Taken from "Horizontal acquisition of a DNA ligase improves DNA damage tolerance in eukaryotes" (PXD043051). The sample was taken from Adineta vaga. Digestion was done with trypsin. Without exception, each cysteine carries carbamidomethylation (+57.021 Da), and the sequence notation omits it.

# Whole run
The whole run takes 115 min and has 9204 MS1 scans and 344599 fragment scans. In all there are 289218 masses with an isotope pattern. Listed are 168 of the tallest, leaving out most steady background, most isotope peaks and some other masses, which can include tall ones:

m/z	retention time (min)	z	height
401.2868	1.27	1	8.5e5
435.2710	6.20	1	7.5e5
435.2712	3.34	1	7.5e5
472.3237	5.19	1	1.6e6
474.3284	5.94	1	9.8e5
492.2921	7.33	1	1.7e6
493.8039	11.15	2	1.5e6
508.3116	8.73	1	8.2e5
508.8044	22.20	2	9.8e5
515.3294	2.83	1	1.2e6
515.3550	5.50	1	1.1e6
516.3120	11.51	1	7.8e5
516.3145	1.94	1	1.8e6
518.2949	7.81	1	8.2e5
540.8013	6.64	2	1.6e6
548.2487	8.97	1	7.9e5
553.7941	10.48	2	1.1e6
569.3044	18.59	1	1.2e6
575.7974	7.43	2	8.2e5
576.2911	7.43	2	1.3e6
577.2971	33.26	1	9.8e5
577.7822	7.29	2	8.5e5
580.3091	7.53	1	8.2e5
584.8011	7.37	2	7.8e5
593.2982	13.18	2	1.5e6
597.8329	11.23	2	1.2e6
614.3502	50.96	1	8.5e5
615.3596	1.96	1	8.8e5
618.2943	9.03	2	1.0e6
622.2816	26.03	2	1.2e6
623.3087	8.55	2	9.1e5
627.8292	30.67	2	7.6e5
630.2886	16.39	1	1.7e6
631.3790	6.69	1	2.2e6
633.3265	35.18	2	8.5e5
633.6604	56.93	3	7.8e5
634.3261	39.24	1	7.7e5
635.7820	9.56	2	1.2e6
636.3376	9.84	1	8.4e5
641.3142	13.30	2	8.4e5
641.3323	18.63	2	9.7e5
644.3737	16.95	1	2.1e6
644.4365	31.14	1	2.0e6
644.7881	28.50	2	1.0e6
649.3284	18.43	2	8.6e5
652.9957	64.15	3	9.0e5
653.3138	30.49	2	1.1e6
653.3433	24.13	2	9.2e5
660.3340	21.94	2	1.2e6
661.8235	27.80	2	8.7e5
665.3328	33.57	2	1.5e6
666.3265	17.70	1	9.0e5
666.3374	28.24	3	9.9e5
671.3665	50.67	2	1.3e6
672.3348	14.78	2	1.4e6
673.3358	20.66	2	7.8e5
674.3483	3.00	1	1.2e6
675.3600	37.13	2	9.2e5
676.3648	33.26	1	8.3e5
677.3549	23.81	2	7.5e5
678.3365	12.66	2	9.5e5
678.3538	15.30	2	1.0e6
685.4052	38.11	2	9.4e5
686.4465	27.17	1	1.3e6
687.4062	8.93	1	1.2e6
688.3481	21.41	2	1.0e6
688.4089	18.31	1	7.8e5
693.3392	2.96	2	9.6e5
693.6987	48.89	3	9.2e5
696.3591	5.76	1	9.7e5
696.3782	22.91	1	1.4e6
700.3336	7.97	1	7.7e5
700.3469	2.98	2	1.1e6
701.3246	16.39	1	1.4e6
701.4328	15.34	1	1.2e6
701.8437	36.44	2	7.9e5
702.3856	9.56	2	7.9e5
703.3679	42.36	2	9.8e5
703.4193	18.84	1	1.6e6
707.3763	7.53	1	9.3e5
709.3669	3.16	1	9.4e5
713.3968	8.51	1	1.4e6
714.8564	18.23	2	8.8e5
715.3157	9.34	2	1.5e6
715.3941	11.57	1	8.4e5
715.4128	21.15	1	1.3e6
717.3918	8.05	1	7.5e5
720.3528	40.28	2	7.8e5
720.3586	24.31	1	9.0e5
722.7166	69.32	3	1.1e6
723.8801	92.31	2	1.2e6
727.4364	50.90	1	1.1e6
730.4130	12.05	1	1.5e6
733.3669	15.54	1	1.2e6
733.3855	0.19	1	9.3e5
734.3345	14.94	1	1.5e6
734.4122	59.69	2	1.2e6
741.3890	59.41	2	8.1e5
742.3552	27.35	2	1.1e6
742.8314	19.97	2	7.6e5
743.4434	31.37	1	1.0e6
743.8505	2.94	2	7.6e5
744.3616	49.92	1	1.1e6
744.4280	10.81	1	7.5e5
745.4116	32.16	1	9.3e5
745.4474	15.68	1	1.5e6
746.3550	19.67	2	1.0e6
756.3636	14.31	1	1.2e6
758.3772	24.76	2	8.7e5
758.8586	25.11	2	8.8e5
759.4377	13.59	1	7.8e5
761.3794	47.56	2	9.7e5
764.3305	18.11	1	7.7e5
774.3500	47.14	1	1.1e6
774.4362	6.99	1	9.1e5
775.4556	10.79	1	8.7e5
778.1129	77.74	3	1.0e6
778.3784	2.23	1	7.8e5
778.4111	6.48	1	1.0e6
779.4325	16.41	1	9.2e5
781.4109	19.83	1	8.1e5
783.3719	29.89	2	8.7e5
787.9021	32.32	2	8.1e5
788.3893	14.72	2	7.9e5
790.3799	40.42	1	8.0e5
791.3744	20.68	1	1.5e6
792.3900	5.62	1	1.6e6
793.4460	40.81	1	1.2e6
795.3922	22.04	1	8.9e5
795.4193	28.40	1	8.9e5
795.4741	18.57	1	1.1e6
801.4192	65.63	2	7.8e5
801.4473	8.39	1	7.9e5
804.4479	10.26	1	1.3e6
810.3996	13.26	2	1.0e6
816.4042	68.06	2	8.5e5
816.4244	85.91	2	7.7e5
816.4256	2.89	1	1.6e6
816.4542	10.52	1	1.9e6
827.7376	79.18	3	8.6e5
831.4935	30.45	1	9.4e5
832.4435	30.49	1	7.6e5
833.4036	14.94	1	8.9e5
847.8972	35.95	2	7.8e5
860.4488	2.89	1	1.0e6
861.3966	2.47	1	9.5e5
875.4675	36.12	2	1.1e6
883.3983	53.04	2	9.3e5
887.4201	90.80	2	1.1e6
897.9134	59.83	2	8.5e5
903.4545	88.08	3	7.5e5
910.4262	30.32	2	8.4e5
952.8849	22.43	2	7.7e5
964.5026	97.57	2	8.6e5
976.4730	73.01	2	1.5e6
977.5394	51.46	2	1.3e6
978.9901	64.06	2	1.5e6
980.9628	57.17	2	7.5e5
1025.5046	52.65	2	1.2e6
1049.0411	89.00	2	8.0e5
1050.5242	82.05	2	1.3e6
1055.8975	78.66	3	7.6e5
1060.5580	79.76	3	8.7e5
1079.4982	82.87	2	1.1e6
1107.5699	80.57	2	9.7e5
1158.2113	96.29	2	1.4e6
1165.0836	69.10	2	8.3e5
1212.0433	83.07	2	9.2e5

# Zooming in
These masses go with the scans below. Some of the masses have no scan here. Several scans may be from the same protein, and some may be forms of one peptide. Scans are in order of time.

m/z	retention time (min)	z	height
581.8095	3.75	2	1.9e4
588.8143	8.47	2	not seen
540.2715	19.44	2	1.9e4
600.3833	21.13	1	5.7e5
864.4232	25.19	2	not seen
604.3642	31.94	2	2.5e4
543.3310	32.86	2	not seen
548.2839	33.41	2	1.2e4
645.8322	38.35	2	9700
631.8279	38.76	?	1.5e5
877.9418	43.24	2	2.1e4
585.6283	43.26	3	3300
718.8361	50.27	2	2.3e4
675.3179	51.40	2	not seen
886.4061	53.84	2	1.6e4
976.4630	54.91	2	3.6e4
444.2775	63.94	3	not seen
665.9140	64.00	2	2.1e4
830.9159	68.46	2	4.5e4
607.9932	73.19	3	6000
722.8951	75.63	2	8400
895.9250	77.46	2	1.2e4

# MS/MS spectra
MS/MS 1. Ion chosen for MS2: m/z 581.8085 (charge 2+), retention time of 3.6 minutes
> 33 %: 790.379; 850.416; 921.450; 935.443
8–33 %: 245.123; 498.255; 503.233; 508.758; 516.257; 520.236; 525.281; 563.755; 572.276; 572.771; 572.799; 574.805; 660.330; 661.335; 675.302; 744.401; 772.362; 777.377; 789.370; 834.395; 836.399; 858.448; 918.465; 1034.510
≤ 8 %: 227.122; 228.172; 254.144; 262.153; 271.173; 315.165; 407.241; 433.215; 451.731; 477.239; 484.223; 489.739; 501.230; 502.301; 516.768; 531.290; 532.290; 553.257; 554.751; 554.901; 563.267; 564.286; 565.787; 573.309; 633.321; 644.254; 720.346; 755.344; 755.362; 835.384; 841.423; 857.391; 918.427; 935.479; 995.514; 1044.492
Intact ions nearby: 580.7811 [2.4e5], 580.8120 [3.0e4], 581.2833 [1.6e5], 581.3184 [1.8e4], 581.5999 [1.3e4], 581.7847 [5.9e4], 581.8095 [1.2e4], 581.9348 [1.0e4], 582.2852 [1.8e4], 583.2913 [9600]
Annotated peaks: y2+ +SR = 262.153; y4+ +EE = 520.236; y5+ +L = 633.321; y6+ +S = 720.346; y7+ +G = 777.377; y8+ +G = 834.395; y9+ +T = 935.443; y10+ +V = 1034.510; b2+ +KV = 228.172; y2-NH3+ = 245.123; y10-H2O++ = 508.758; precursor-H2O++ = 572.799; internal VTGG = 315.165
Putative peptide: KVTGGSLEESR - secure, 99%
Source protein: T-complex protein 1 subunit eta (XAT740_LOCUS27253, A0A815B8G1, Adineta ricciae)

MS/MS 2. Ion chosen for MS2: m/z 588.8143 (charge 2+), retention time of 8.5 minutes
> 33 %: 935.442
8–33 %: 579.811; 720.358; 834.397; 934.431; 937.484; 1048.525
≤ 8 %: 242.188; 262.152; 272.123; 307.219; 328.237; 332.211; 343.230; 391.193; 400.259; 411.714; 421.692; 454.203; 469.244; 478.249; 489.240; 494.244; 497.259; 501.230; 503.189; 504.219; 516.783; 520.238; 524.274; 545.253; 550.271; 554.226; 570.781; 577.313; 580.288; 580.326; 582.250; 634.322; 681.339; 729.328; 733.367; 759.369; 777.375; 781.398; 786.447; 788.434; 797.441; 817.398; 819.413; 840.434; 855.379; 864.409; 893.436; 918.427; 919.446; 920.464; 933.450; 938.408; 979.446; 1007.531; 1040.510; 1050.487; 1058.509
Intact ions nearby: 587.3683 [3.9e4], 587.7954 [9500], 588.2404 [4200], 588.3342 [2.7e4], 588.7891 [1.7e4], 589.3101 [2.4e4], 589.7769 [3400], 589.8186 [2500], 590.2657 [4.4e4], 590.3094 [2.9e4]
Annotated peaks: y2+ +SR = 262.152; y3+ +E = 391.193; y4+ +E = 520.238; y6+ +SL = 720.358; y7+ +G = 777.375; y8+ +G = 834.397; y9+ +T = 935.442; b2+ +K[+14.0157]V = 242.188; b3+ +T = 343.230; b4+ +G = 400.259; b8+ = 786.447; y7-H2O+ = 759.369; y9-NH3+ = 918.427; precursor-H2O++ = 579.811
Putative peptide: K[+14.0157]VTGGSLEESR - uncertain, 45%
Source protein: T-complex protein 1 subunit eta (XAT740_LOCUS27253, A0A815B8G1, Adineta ricciae), if the peptide is right

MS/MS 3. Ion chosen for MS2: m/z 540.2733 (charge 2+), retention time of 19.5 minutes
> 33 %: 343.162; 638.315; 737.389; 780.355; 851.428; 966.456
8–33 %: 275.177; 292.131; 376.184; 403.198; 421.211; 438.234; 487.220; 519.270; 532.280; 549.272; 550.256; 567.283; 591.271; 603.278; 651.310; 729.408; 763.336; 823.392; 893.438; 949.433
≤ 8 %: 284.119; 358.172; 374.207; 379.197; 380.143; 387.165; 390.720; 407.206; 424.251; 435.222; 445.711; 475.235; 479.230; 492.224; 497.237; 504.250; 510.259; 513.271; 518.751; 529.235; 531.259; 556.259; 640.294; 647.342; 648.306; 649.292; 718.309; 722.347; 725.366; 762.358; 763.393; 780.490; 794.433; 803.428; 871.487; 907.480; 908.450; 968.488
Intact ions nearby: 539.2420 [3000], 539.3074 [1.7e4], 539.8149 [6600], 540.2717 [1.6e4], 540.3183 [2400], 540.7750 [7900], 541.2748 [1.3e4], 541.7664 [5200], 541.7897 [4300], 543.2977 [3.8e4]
Annotated peaks: y2+ +QK = 275.177; y3+ +Y = 438.234; y4+ +E = 567.283; y5+ +A = 638.315; y6+ +V = 737.389; y7+ +N = 851.428; y8+ +D = 966.456; b3+ +LDN = 343.162; b5+ +VA = 513.271; y3-NH3+ = 421.211; y4-H2O+ = 549.272; y4-NH3+ = 550.256; y8-NH3+ = 949.433; precursor-H2O++ = 531.259; internal YQ = 292.131
Putative peptide: LDNVAEYQK - secure, 99%
Source protein: T-complex protein 1 subunit eta (XAT740_LOCUS27253, A0A815B8G1, Adineta ricciae)

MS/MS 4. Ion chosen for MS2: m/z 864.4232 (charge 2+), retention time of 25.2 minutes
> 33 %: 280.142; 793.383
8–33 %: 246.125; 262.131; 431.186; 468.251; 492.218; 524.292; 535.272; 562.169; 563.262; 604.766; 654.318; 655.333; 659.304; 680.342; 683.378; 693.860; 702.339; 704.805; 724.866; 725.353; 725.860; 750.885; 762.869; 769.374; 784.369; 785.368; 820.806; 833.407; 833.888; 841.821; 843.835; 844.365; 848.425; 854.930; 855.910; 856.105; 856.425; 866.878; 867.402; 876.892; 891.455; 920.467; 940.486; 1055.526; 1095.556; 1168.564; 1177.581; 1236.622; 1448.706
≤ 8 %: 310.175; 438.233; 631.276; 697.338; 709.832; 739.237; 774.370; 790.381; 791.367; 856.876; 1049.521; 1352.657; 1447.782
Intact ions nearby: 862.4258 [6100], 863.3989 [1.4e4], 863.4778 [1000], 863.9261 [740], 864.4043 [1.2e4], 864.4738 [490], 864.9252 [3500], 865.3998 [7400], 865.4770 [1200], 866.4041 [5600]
Annotated peaks: y2+ +YK = 310.175; y3+ +Q = 438.233; y5+ +QN = 680.342; y11+ = 1236.622; y13+ +PD = 1448.706; y13++ = 724.866; y14++ +H = 793.383; b3+ +AAH = 280.142; b5+ +PD = 492.218; b6+ +A = 563.262; b9+ +ATL = 848.425; b14++ = 709.832; b15++ +Y = 791.367; y14-H2O++ = 784.369; b3-H2O+ = 262.131; precursor-NH3++ = 855.910
Putative peptide: AAHPDAATLAEQNQYK - uncertain, 50%; or AAHPDAATIAEQNQYK - uncertain, 50%
The sequence fits with Ile and with Leu.
Source protein: Uncharacterized protein (EDS130_LOCUS15646, A0A814WWQ1, Adineta ricciae)

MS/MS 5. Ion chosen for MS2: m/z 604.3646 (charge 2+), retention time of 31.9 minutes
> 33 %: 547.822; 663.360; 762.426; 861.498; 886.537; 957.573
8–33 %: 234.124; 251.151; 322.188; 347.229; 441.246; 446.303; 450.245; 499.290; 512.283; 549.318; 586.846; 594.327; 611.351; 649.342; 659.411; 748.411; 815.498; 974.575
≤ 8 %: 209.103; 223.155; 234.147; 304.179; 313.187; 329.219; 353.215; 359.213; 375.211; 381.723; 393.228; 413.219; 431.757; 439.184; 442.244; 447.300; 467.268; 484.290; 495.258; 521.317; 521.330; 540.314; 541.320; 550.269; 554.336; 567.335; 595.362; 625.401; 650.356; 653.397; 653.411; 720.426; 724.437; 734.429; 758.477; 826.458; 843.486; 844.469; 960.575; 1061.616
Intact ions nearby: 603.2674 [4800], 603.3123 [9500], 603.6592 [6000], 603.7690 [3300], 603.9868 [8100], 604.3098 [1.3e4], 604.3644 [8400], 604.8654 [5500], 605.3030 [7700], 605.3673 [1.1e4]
Annotated peaks: y2+ +SK = 234.147; y3+ +L = 347.229; y4+ +V = 446.303; y6+ +NV = 659.411; y7+ +V = 758.477; y8+ +G = 815.498; y9+ +A = 886.537; y10+ +A = 957.573; y11++ +H = 547.822; b2+ +LH = 251.151; b3+ +A = 322.188; b4+ +A = 393.228; b5+ +G = 450.245; b6+ +V = 549.318; b7+ +N = 663.360; b8+ +V = 762.426; b8++ = 381.723; b9+ +V = 861.498; b10+ +L = 974.575; b11+ +S = 1061.616; y3-H2O+ = 329.219; b3-H2O+ = 304.179; b4-H2O+ = 375.211; b9-H2O+ = 843.486; b9-NH3+ = 844.469; a2+ = 223.155; a8+ = 734.429; precursor-H2O++ = 595.362; internal HA = 209.103; internal VNV = 313.187
Putative peptide: LHAAGVNVVLSK - secure, 99%
Source protein: T-complex protein 1 subunit eta (XAT740_LOCUS27253, A0A815B8G1, Adineta ricciae)

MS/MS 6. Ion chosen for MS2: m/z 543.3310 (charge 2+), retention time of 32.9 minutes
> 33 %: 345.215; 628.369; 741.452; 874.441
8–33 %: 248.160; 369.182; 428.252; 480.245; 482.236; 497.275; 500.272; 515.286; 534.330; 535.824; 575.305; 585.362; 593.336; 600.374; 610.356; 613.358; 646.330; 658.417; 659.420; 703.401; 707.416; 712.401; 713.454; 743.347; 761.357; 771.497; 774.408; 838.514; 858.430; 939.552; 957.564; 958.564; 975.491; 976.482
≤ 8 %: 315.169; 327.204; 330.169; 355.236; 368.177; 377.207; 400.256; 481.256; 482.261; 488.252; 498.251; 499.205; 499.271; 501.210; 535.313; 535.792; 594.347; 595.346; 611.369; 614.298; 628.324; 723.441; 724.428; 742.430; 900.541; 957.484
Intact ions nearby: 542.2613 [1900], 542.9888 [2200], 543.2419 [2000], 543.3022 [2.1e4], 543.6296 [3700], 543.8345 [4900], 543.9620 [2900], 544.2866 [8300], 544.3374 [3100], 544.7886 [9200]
Annotated peaks: y2+ +TK = 248.160; y3+ +P = 345.215; y6+ +IIS = 658.417; y8+ +LE = 900.541; b4+ = 428.252; b7+ +IIS = 741.452; b8+ +P = 838.514; b9+ +T = 939.552; y3-H2O+ = 327.204; b7-H2O+ = 723.441; b7-NH3+ = 724.428; a4+ = 400.256; a7+ = 713.454; precursor-H2O++ = 534.330
Putative peptide: GKLEIISPTK - outside chance, 35%; or GKLEISIPTK - outside chance, 10%
The order of two neighbouring residues is in doubt.
Source protein: Uncharacterized protein (BJG266_LOCUS18726, A0A814KL07, Adineta steineri), if the peptide is right
Probably mixed in: KLQLNDVIKPTTEK [z=3] - y3+ = 377.207; y5+ = 575.305; y6+ = 703.401; b6+ = 712.401

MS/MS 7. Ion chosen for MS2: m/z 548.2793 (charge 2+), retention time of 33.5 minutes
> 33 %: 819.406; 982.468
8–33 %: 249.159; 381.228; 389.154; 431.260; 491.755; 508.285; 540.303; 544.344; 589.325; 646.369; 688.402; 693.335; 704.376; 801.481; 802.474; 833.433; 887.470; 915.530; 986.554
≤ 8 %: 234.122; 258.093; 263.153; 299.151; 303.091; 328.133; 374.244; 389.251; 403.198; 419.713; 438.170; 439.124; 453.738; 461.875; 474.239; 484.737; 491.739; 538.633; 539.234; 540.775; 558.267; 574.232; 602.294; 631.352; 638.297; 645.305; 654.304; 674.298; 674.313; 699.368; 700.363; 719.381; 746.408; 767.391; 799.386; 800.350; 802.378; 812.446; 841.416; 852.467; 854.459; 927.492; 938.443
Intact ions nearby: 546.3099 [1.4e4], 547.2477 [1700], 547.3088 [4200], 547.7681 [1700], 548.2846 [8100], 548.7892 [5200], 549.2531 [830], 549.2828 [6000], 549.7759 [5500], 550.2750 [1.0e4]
Annotated peaks: y3+ +QVK = 374.244; y4+ +G = 431.260; y5+ +I = 544.344; y6+ +C = 704.376; y7+ +D = 819.406; y8+ +Y = 982.468; y8++ = 491.739; y7-NH3+ = 802.378; a2+ = 249.159
Putative peptide: LYDCIGQVK - secure, 99%
Source protein: mRNA-decapping enzyme C-terminal domain-containing protein (EDS130_LOCUS8888, A0A814DTR4, Adineta ricciae)

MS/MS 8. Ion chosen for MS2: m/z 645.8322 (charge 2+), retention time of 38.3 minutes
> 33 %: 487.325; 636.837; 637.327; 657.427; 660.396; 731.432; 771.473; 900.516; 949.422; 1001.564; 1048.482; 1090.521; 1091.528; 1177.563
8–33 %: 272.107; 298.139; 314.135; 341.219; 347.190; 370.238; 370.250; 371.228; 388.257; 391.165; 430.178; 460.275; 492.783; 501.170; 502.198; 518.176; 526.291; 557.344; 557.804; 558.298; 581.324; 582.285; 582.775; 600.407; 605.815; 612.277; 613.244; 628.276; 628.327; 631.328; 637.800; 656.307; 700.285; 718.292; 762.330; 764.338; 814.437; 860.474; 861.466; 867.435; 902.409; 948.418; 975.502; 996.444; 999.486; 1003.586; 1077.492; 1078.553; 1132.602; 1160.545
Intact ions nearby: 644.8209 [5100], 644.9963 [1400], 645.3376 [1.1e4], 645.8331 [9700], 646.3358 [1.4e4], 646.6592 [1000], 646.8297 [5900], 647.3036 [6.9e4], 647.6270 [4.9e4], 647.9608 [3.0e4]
Annotated peaks: y3+ +AEK = 347.190; y4+ +I = 460.275; y6+ +SI = 660.396; y7+ +A = 731.432; y8+ +E = 860.474; y9+ +D = 975.502; y10+ +D = 1090.521; y11+ +S = 1177.563; b7+ = 718.292; y11-NH3+ = 1160.545; b3-H2O+ = 298.139; b6-H2O+ = 613.244; b7-H2O+ = 700.285; y10+ 13C = 1091.528
Putative peptide: ISDDEASIIAEK - probable, 90%
Source protein: EF-hand domain-containing protein (XAT740_LOCUS29664, A0A815EKC0, Adineta ricciae)

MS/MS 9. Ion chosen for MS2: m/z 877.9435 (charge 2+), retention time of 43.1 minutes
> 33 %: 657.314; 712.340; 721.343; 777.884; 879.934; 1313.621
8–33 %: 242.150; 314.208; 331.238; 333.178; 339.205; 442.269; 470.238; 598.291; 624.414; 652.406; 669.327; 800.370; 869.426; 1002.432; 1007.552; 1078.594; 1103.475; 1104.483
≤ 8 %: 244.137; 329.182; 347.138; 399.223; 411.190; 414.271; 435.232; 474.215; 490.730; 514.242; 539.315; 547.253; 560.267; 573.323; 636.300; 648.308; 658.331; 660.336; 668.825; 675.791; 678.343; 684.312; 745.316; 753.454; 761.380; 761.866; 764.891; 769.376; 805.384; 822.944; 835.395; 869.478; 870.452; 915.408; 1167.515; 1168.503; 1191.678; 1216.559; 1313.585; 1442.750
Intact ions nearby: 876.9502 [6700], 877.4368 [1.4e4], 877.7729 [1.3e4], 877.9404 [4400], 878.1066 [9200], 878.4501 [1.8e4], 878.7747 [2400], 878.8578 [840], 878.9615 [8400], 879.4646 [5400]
Annotated peaks: y3+ +ADK = 333.178; y4+ +H = 470.238; y5+ +Q = 598.291; y6+ +A = 669.327; y7+ +M = 800.370; y8+ +D = 915.408; y9+ +S = 1002.432; y10+ +T = 1103.475; y11+ +I = 1216.559; y12+ +P = 1313.621; y12++ = 657.314; y13++ +Q = 721.343; y14++ +I = 777.884; b3+ +SLI = 314.208; b4+ +Q = 442.269; b5+ +P = 539.315; b6+ +I = 652.406; b7+ +T = 753.454; y12-H2O++ = 648.308; y13-H2O++ = 712.340; y14-NH3++ = 769.376; a4+ = 414.271; a6+ = 624.414; precursor-NH3++ = 869.426; internal IQ = 242.150; internal IQP = 339.205; internal PITS = 399.223; y10+ 13C = 1104.483
Putative peptide: SLIQPITSDMAQHADK - secure, 99%
Source protein: mRNA-decapping enzyme C-terminal domain-containing protein (EDS130_LOCUS8888, A0A814DTR4, Adineta ricciae)

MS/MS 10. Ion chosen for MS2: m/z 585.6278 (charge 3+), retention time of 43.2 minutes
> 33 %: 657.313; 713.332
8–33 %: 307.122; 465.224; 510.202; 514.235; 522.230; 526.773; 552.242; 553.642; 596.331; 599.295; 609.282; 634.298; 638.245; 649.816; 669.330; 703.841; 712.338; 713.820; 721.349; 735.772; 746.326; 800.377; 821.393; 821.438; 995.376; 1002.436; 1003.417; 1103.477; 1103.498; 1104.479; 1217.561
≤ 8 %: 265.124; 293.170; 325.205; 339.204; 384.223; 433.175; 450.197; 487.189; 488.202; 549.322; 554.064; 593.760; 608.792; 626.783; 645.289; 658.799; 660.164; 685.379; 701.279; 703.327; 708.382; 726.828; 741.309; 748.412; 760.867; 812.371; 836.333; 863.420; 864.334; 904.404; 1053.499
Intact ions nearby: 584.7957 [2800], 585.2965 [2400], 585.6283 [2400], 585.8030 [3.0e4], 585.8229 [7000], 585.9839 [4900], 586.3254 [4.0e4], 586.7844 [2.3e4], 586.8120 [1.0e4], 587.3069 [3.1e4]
Same neutral mass as scan 9, in a different charge state and at about the same time. Shared peaks include that scan's y6+, y7+, y9+, y10+, y12++ and y13++.
Annotated peaks: y6+ = 669.330; y7+ +M = 800.377; y9+ +SD = 1002.436; y10+ +T = 1103.477; y10++ = 552.242; y11++ +I = 608.792; y12++ +P = 657.313; y13++ +Q = 721.349; y13-H2O++ = 712.338; internal IQP = 339.204; internal PITSDM = 645.289; y10+ 13C = 1104.479
Putative peptide: SLIQPITSDMAQHADK - probable, 90%
Source protein: mRNA-decapping enzyme C-terminal domain-containing protein (EDS130_LOCUS8888, A0A814DTR4, Adineta ricciae)

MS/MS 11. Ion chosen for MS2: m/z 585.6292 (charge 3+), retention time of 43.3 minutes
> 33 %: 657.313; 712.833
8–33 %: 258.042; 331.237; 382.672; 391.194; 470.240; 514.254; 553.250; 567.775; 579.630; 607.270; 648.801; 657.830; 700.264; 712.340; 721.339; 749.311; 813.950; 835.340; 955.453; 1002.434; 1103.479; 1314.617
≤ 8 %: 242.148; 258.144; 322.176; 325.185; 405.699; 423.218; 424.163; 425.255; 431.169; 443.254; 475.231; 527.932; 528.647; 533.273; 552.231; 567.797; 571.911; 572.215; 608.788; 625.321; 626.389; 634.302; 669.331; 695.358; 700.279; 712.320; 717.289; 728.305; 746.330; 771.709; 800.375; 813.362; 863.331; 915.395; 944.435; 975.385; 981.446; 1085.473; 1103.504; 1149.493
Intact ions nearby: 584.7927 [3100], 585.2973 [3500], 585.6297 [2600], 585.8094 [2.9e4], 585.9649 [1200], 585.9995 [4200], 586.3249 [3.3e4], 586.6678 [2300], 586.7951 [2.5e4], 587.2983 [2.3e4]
The same precursor as scan 10 and at about the same time. Recurring here: that scan's y6+, y7+, y9+, y10+, y11++, y12++ and y13++.
Annotated peaks: y4+ = 470.240; y6+ +AQ = 669.331; y7+ +M = 800.375; y8+ +D = 915.395; y9+ +S = 1002.434; y10+ +T = 1103.479; y11++ +I = 608.788; y12++ +P = 657.313; y13++ +Q = 721.339; y10-H2O+ = 1085.473; y12-NH3++ = 648.801; y13-H2O++ = 712.340; y13-NH3++ = 712.833; precursor-H2O+++ = 579.630; internal PITSD = 514.254
Putative peptide: SLIQPITSDMAQHADK - secure, 99%
Source protein: mRNA-decapping enzyme C-terminal domain-containing protein (EDS130_LOCUS8888, A0A814DTR4, Adineta ricciae)

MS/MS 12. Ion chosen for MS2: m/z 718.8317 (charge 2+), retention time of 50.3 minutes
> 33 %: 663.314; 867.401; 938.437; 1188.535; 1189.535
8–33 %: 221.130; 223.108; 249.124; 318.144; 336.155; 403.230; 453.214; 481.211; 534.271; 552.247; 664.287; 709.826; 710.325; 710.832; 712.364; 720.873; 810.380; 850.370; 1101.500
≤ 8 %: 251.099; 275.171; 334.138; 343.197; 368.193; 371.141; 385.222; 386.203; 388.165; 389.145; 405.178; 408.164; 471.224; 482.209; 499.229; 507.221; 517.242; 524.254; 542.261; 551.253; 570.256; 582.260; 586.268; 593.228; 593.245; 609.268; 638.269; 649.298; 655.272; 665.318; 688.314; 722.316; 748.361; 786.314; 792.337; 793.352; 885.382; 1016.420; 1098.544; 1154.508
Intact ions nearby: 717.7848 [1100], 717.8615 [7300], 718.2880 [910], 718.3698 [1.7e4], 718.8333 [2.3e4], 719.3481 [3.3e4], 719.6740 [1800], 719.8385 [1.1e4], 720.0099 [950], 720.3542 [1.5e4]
Annotated peaks: y2+ +QK = 275.171; y3+ +Q = 403.230; y4+ +M = 534.271; y5+ +E = 663.314; y6+ +F = 810.380; y7+ +G = 867.401; y8+ +A = 938.437; y9+ +Y = 1101.500; y9++ = 551.253; y10+ +S = 1188.535; b2+ +TF = 249.124; b3+ +S = 336.155; b5+ +YA = 570.256; y3-NH3+ = 386.203; y4-NH3+ = 517.242; y6-NH3+ = 793.352; y7-NH3+ = 850.370; b3-H2O+ = 318.144; b4-H2O+ = 481.211; b5-H2O+ = 552.247; b6-H2O+ = 609.268; b8-H2O+ = 885.382; b9-H2O+ = 1016.420; a2+ = 221.130; a5+ = 542.261; precursor-H2O++ = 709.826; internal GFE = 334.138; internal MQQ = 388.165; internal EMQ = 389.145; internal AGFE = 405.178; precursor-H2O++ 13C = 710.325; precursor-H2O++ 13C2 = 710.832; y10+ 13C = 1189.535
Putative peptide: TFSYAGFEMQQK - secure, 99%
Source protein: T-complex protein 1 subunit eta (XAT740_LOCUS27253, A0A815B8G1, Adineta ricciae)

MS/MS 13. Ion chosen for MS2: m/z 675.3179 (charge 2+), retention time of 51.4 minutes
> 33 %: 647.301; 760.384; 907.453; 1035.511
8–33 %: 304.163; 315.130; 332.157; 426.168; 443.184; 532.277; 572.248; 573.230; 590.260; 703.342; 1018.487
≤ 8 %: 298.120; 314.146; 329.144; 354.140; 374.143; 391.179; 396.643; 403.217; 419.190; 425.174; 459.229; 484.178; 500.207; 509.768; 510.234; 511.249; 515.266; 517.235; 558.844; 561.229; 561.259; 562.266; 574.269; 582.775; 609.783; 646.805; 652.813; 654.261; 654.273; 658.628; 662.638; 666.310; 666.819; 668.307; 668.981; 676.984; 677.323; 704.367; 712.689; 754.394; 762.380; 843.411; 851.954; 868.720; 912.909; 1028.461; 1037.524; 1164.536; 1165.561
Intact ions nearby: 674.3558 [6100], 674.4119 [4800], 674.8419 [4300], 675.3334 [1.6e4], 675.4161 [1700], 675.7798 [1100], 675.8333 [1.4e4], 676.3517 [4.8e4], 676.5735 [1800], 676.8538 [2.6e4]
Annotated peaks: y2+ +ER = 304.163; y4+ +EV = 532.277; y5+ +D = 647.301; y6+ +I = 760.384; y7+ +F = 907.453; y8+ +Q = 1035.511; y9+ +E = 1164.536; y9++ = 582.775; y11++ +GA = 646.805; b4+ = 315.130; b5+ +Q = 443.184; b6+ +F = 590.260; b7+ +I = 703.342; y8-NH3+ = 1018.487; y9-NH3++ = 574.269; y10-NH3++ = 609.783; b5-H2O+ = 425.174; b5-NH3+ = 426.168; b6-H2O+ = 572.248; b6-NH3+ = 573.230; b10-H2O+ = 1028.461; a6+ = 562.266; precursor-H2O++ = 666.310; precursor-NH3++ = 666.819; internal AEQ = 329.144
Putative peptide: GGAEQFIDEVER - secure, 99%
Source protein: T-complex protein 1 subunit eta (XAT740_LOCUS27253, A0A815B8G1, Adineta ricciae)

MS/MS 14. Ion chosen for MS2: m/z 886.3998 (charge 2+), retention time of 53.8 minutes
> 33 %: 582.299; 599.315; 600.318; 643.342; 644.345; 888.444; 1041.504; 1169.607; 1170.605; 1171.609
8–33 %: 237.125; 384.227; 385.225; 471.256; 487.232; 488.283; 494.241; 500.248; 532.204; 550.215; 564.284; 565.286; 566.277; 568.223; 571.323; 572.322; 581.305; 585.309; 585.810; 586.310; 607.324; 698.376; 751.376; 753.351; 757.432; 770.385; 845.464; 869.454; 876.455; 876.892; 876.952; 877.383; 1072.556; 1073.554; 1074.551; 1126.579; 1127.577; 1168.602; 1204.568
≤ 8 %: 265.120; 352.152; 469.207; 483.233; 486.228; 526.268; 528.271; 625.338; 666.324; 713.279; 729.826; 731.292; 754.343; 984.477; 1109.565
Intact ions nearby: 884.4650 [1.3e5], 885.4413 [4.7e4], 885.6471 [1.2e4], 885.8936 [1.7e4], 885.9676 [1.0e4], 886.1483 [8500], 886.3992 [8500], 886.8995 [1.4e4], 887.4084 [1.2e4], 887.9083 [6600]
Annotated peaks: -
Putative peptide: not identified

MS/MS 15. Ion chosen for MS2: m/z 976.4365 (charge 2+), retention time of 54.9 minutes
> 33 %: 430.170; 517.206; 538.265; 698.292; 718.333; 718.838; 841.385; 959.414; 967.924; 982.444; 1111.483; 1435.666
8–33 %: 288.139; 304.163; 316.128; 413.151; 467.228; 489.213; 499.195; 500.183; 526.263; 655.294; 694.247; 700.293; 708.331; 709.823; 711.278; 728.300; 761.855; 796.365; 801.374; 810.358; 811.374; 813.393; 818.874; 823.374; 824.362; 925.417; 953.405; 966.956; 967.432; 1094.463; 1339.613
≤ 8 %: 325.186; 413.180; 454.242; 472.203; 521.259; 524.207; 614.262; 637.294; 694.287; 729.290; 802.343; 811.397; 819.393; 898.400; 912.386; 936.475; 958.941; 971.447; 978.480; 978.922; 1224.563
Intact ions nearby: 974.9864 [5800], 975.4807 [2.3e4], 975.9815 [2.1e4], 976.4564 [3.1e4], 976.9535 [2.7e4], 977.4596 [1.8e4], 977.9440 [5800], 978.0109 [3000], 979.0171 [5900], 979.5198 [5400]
Annotated peaks: y2+ +ER = 304.163; y3+ +Y = 467.228; y4+ +A = 538.265; y5+ +C = 698.292; y6+ +L = 811.374; y7+ +N = 925.417; y8+ +G = 982.444; y9+ +E = 1111.483; y10+ +I = 1224.563; y12+ +PN = 1435.666; y12++ = 718.333; y13++ +S = 761.855; y14++ +N = 818.874; b2+ +WE = 316.128; b3+ +N = 430.170; b4+ +S = 517.206; b5+ +P = 614.262; b6+ +N = 728.300; b7+ +I = 841.385; y9-NH3+ = 1094.463; y12-NH3++ = 709.823; y14-NH3++ = 810.358; b3-NH3+ = 413.151; b4-H2O+ = 499.195; b4-NH3+ = 500.183; b6-NH3+ = 711.278; b7-H2O+ = 823.374; b7-NH3+ = 824.362; b8-NH3+ = 953.405; a2+ = 288.139; a4+ = 489.213; a7+ = 813.393; precursor-H2O++ = 967.432; precursor-NH3++ = 967.924; internal PNI = 325.186; internal NSPN = 413.180; y12++ 13C = 718.838
Putative peptide: WENSPNIEGNLCAYER - secure, 99%
Source protein: mRNA-decapping enzyme C-terminal domain-containing protein (EDS130_LOCUS8888, A0A814DTR4, Adineta ricciae)

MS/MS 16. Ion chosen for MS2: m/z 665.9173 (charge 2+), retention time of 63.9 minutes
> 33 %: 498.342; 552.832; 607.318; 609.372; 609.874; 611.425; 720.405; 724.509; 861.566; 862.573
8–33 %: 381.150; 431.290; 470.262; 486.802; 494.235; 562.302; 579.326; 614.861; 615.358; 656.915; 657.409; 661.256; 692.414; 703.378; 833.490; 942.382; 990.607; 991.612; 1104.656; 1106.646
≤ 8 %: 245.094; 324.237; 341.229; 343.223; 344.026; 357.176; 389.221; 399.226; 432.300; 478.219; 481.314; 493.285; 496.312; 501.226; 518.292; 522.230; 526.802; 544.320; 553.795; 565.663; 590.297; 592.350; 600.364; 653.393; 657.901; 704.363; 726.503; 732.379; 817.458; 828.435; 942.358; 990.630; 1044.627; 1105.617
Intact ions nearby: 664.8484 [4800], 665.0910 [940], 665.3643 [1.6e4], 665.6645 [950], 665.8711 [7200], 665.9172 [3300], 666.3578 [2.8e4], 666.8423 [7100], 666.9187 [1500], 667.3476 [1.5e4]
Annotated peaks: y4+ = 498.342; y5+ +I = 611.425; y6+ +L = 724.509; y7+ +H = 861.566; y7++ = 431.290; y8+ +E = 990.607; y9+ +N = 1104.656; y9++ = 552.832; y10++ +L = 609.372; b4+ = 470.262; b5+ +H = 607.318; b6+ +L = 720.405; b7+ +I = 833.490; y4-NH3+ = 481.314; y8-H2O++ = 486.802; y9-NH3++ = 544.320; y10-H2O++ = 600.364; b5-NH3+ = 590.297; b6-NH3+ = 703.378; a5+ = 579.326; a6+ = 692.414; precursor-H2O++ = 656.915; precursor-NH3++ = 657.409; internal LNE = 357.176; internal NEH = 381.150; internal LNEH = 494.235; y10++ 13C = 609.874
Putative peptide: LLNEHLIPLLR - uncertain, 50%; or ILNEHLIPLLR - uncertain, 50%
The sequence fits with Ile and with Leu.
Source protein: Carbonyl reductase (IZO911_LOCUS36575, A0A819KI20, Adineta steineri)

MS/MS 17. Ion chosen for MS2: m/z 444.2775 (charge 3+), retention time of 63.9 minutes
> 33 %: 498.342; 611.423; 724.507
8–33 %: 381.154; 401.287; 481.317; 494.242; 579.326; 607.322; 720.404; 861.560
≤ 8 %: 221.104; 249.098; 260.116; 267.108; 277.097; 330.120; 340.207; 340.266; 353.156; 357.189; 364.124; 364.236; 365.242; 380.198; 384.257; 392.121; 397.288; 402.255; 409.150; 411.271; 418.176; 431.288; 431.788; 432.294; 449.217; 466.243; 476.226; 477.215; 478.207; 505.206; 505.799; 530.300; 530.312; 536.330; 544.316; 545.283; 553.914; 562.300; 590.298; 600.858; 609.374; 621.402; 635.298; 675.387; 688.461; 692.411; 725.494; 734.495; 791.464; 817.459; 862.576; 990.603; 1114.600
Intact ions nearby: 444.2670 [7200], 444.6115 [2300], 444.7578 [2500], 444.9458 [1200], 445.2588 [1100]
Annotated peaks: y3+ +LLR = 401.287; y4+ +P = 498.342; y5+ +I = 611.423; y6+ +L = 724.507; y7+ +H = 861.560; y7++ = 431.288; y8+ +E = 990.603; y10++ +LN = 609.374; b5+ = 607.322; b6+ +L = 720.404; y3-NH3+ = 384.257; y4-NH3+ = 481.317; y9-NH3++ = 544.316; y10-NH3++ = 600.858; b5-NH3+ = 590.298; a5+ = 579.326; a6+ = 692.411; internal EH-H2O = 249.098; internal EH = 267.108; internal HLI = 364.236; internal NEH = 381.154; y7++ 13C = 431.788
Putative peptide: LLNEHLIPLLR - uncertain, 50%; or ILNEHLIPLLR - uncertain, 50%
The sequence fits with Ile and with Leu.
Source protein: Carbonyl reductase (IZO911_LOCUS36575, A0A819KI20, Adineta steineri)

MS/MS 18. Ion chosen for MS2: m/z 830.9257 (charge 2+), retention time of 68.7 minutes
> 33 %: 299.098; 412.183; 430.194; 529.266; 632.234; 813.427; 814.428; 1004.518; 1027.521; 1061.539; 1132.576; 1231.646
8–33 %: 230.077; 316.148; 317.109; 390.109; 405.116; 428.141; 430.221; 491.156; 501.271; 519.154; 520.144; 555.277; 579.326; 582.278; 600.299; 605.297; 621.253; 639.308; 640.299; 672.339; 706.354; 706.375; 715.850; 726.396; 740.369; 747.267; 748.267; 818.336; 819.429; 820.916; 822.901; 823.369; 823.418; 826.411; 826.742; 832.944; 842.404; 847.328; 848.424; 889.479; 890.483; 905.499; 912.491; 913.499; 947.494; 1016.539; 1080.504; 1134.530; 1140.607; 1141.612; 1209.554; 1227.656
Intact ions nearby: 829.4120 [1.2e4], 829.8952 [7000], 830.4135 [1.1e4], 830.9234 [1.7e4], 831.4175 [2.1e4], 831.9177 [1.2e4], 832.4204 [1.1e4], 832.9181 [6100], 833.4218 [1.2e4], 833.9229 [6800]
Annotated peaks: y6+ = 706.354; y8+ +AI = 890.483; y9+ +G = 947.494; y10+ +G = 1004.518; y11+ +G = 1061.539; y12+ +A = 1132.576; y13+ +V = 1231.646; b2+ +ND = 230.077; b3+ +S = 317.109; b4+ +I = 430.194; b5+ +V = 529.266; b6+ +A = 600.299; b10+ = 842.404; b3-H2O+ = 299.098; b4-H2O+ = 412.183; b7-H2O+ = 639.308; b7-NH3+ = 640.299; internal DSI = 316.148
Putative peptide: NDSIVAGGGAIEMALSR - secure, 99%
Source protein: T-complex protein 1 subunit eta (XAT740_LOCUS27253, A0A815B8G1, Adineta ricciae)

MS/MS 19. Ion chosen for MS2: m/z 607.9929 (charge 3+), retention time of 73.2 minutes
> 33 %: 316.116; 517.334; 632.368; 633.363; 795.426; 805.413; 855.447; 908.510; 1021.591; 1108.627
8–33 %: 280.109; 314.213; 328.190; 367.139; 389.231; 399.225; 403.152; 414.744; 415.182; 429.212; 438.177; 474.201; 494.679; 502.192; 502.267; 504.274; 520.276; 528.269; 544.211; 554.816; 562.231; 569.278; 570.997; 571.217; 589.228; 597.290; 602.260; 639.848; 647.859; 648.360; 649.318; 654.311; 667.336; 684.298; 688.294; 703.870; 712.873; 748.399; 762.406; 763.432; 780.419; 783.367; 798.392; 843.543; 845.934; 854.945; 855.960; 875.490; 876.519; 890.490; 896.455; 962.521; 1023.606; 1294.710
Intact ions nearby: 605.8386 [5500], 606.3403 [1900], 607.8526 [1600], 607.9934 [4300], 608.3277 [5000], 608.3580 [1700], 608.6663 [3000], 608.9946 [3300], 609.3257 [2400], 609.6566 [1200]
Annotated peaks: y4+ = 517.334; y5+ +S[+27.9949] = 632.368; y6+ +Y = 795.426; y7+ +L = 908.510; y8+ +I = 1021.591; y9+ +S = 1108.627; y9++ = 554.816; y10+ +W = 1294.710; y10++ = 647.859; y13++ +DAE = 805.413; y14++ +V = 854.945; b3+ +IVD = 328.190; b4+ +A = 399.225; b5+ +E = 528.269; y7-H2O+ = 890.490; y11-NH3++ = 703.870; y14-H2O++ = 845.934; b7-H2O+ = 783.367; b8-H2O+ = 896.455; internal DAE = 316.116; internal VDAE = 415.182; internal AEWS = 474.201; internal DAEW = 502.192; internal LYS[+27.9949]K = 520.276; y10++ 13C = 648.360; y14++ 13C = 855.447
Putative peptide: IVDAEWSILYS[+27.9949]KLEK - probable, 90%
Source protein: T-complex protein 1 subunit eta (XAT740_LOCUS27253, A0A815B8G1, Adineta ricciae)

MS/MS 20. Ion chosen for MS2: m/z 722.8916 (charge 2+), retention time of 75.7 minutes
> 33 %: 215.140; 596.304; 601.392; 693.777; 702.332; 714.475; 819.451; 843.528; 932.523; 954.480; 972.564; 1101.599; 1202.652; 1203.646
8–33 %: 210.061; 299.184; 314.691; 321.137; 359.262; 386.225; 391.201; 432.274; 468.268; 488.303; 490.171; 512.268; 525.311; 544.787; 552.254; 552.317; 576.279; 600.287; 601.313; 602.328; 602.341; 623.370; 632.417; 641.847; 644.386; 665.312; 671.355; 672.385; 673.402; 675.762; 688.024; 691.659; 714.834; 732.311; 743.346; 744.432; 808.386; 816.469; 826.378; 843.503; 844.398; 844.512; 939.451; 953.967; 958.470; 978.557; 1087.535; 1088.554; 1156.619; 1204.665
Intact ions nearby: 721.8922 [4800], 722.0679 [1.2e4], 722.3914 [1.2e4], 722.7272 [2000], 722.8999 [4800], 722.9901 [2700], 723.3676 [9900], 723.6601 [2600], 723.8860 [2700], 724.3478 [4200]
Annotated peaks: y3+ +IVK = 359.262; y4+ +E = 488.303; y5+ +I = 601.392; y6+ +L = 714.475; y7+ +E = 843.528; y8+ +E = 972.564; y9+ +E = 1101.599; y10+ +T = 1202.652; b7+ = 844.398; b7-H2O+ = 826.378; b8-H2O+ = 939.451; a2+ = 215.140; y10+ 13C = 1203.646
Putative peptide: EITEEELIEIVK - secure, 99%
Source protein: PIH1 N-terminal domain-containing protein (EDS130_LOCUS1969, A0A815DNG2, Adineta ricciae)

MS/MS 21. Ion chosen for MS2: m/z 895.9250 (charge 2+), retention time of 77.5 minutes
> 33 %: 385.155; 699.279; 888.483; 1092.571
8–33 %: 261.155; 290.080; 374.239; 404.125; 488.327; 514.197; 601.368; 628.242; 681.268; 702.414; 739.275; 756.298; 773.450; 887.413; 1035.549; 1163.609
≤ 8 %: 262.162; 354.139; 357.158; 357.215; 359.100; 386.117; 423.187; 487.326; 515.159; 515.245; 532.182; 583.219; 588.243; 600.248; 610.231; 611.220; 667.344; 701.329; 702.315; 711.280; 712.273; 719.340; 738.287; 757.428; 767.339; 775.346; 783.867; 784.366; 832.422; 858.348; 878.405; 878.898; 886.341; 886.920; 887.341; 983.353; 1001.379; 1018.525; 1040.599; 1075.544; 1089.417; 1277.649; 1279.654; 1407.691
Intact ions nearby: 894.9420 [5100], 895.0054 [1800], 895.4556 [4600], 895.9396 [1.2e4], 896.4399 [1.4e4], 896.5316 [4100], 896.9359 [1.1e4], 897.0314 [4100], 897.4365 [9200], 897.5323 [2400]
Annotated peaks: y2+ +NK = 261.155; y3+ +L = 374.239; y4+ +I = 487.326; y5+ +N = 601.368; y6+ +T = 702.414; y7+ +A = 773.450; y8+ +D = 888.483; y9+ +F = 1035.549; y10+ +G = 1092.571; y11+ +A = 1163.609; y12+ +N = 1277.649; y14++ +CE = 783.867; b3+ +[-17.0265]-QLC = 385.155; b4+ +E = 514.197; b5+ +N = 628.242; b6+ +A = 699.279; b7+ +G = 756.298; y3-NH3+ = 357.215; y9-NH3+ = 1018.525; y10-NH3+ = 1075.544; y14-NH3++ = 775.346; b5-H2O+ = 610.231; b5-NH3+ = 611.220; b6-H2O+ = 681.268; b7-H2O+ = 738.287; b7-NH3+ = 739.275; b8-NH3+ = 886.341; b9-NH3+ = 1001.379; a3+ = 357.158; a5+ = 600.248; precursor-H2O++ = 886.920; precursor-NH3++ = 887.413; internal CE = 290.080; internal CEN = 404.125; y14++ 13C = 784.366; b8-NH3+ 13C = 887.341
Putative peptide: [-17.0265]-QLCENAGFDATNILNK - secure, 99%
Source protein: T-complex protein 1 subunit eta (XAT740_LOCUS27253, A0A815B8G1, Adineta ricciae)

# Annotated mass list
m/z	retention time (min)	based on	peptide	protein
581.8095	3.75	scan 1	KVTGGSLEESR	T-complex protein 1 subunit eta (A0A815B8G1)
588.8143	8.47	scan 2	K[+14.0157]VTGGSLEESR (only a guess)	T-complex protein 1 subunit eta (A0A815B8G1), if the peptide is right
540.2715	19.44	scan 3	LDNVAEYQK	T-complex protein 1 subunit eta (A0A815B8G1)
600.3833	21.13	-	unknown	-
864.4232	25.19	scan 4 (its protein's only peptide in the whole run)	AAHPDAATLAEQNQYK (I or L uncertain)	Uncharacterized protein (A0A814WWQ1) (rests on one peptide)
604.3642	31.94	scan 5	LHAAGVNVVLSK	T-complex protein 1 subunit eta (A0A815B8G1)
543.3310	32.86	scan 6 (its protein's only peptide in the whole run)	GKLEIISPTK (only a guess)	Uncharacterized protein (A0A814KL07), if the peptide is right (rests on one peptide)
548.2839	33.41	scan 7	LYDCIGQVK	mRNA-decapping enzyme C-terminal domain-containing protein (A0A814DTR4)
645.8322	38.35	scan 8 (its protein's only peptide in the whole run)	ISDDEASIIAEK	EF-hand domain-containing protein (A0A815EKC0) (rests on one peptide)
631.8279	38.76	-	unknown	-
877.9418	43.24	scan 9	SLIQPITSDMAQHADK	mRNA-decapping enzyme C-terminal domain-containing protein (A0A814DTR4)
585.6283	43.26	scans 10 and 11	SLIQPITSDMAQHADK	mRNA-decapping enzyme C-terminal domain-containing protein (A0A814DTR4)
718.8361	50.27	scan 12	TFSYAGFEMQQK	T-complex protein 1 subunit eta (A0A815B8G1)
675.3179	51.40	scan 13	GGAEQFIDEVER	T-complex protein 1 subunit eta (A0A815B8G1)
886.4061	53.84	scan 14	unknown	-
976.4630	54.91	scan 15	WENSPNIEGNLCAYER	mRNA-decapping enzyme C-terminal domain-containing protein (A0A814DTR4)
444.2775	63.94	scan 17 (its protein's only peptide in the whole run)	LLNEHLIPLLR (I or L uncertain)	Carbonyl reductase (A0A819KI20) (rests on one peptide)
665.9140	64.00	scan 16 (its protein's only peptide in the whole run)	LLNEHLIPLLR (I or L uncertain)	Carbonyl reductase (A0A819KI20) (rests on one peptide)
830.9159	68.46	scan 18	NDSIVAGGGAIEMALSR	T-complex protein 1 subunit eta (A0A815B8G1)
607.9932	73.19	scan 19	IVDAEWSILYS[+27.9949]KLEK	T-complex protein 1 subunit eta (A0A815B8G1)
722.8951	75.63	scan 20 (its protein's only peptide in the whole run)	EITEEELIEIVK	PIH1 N-terminal domain-containing protein (A0A815DNG2) (rests on one peptide)
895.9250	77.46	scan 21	[-17.0265]-QLCENAGFDATNILNK	T-complex protein 1 subunit eta (A0A815B8G1)

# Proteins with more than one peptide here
- Scans 1, 3, 5, 12, 13, 18, 19 and 21: 8 peptides of T-complex protein 1 subunit eta (XAT740_LOCUS27253, A0A815B8G1, Adineta ricciae). These scans cover residues 599-609, 619-630, 657-692, 779-790, 805-821 and 851-866 of its 942 residues. Scan 2 may belong here too.
- Scans 7, 9, 10, 11 and 15: 3 peptides of mRNA-decapping enzyme C-terminal domain-containing protein (EDS130_LOCUS8888, A0A814DTR4, Adineta ricciae). These scans cover residues 67-75, 86-101 and 123-138 of its 447 residues.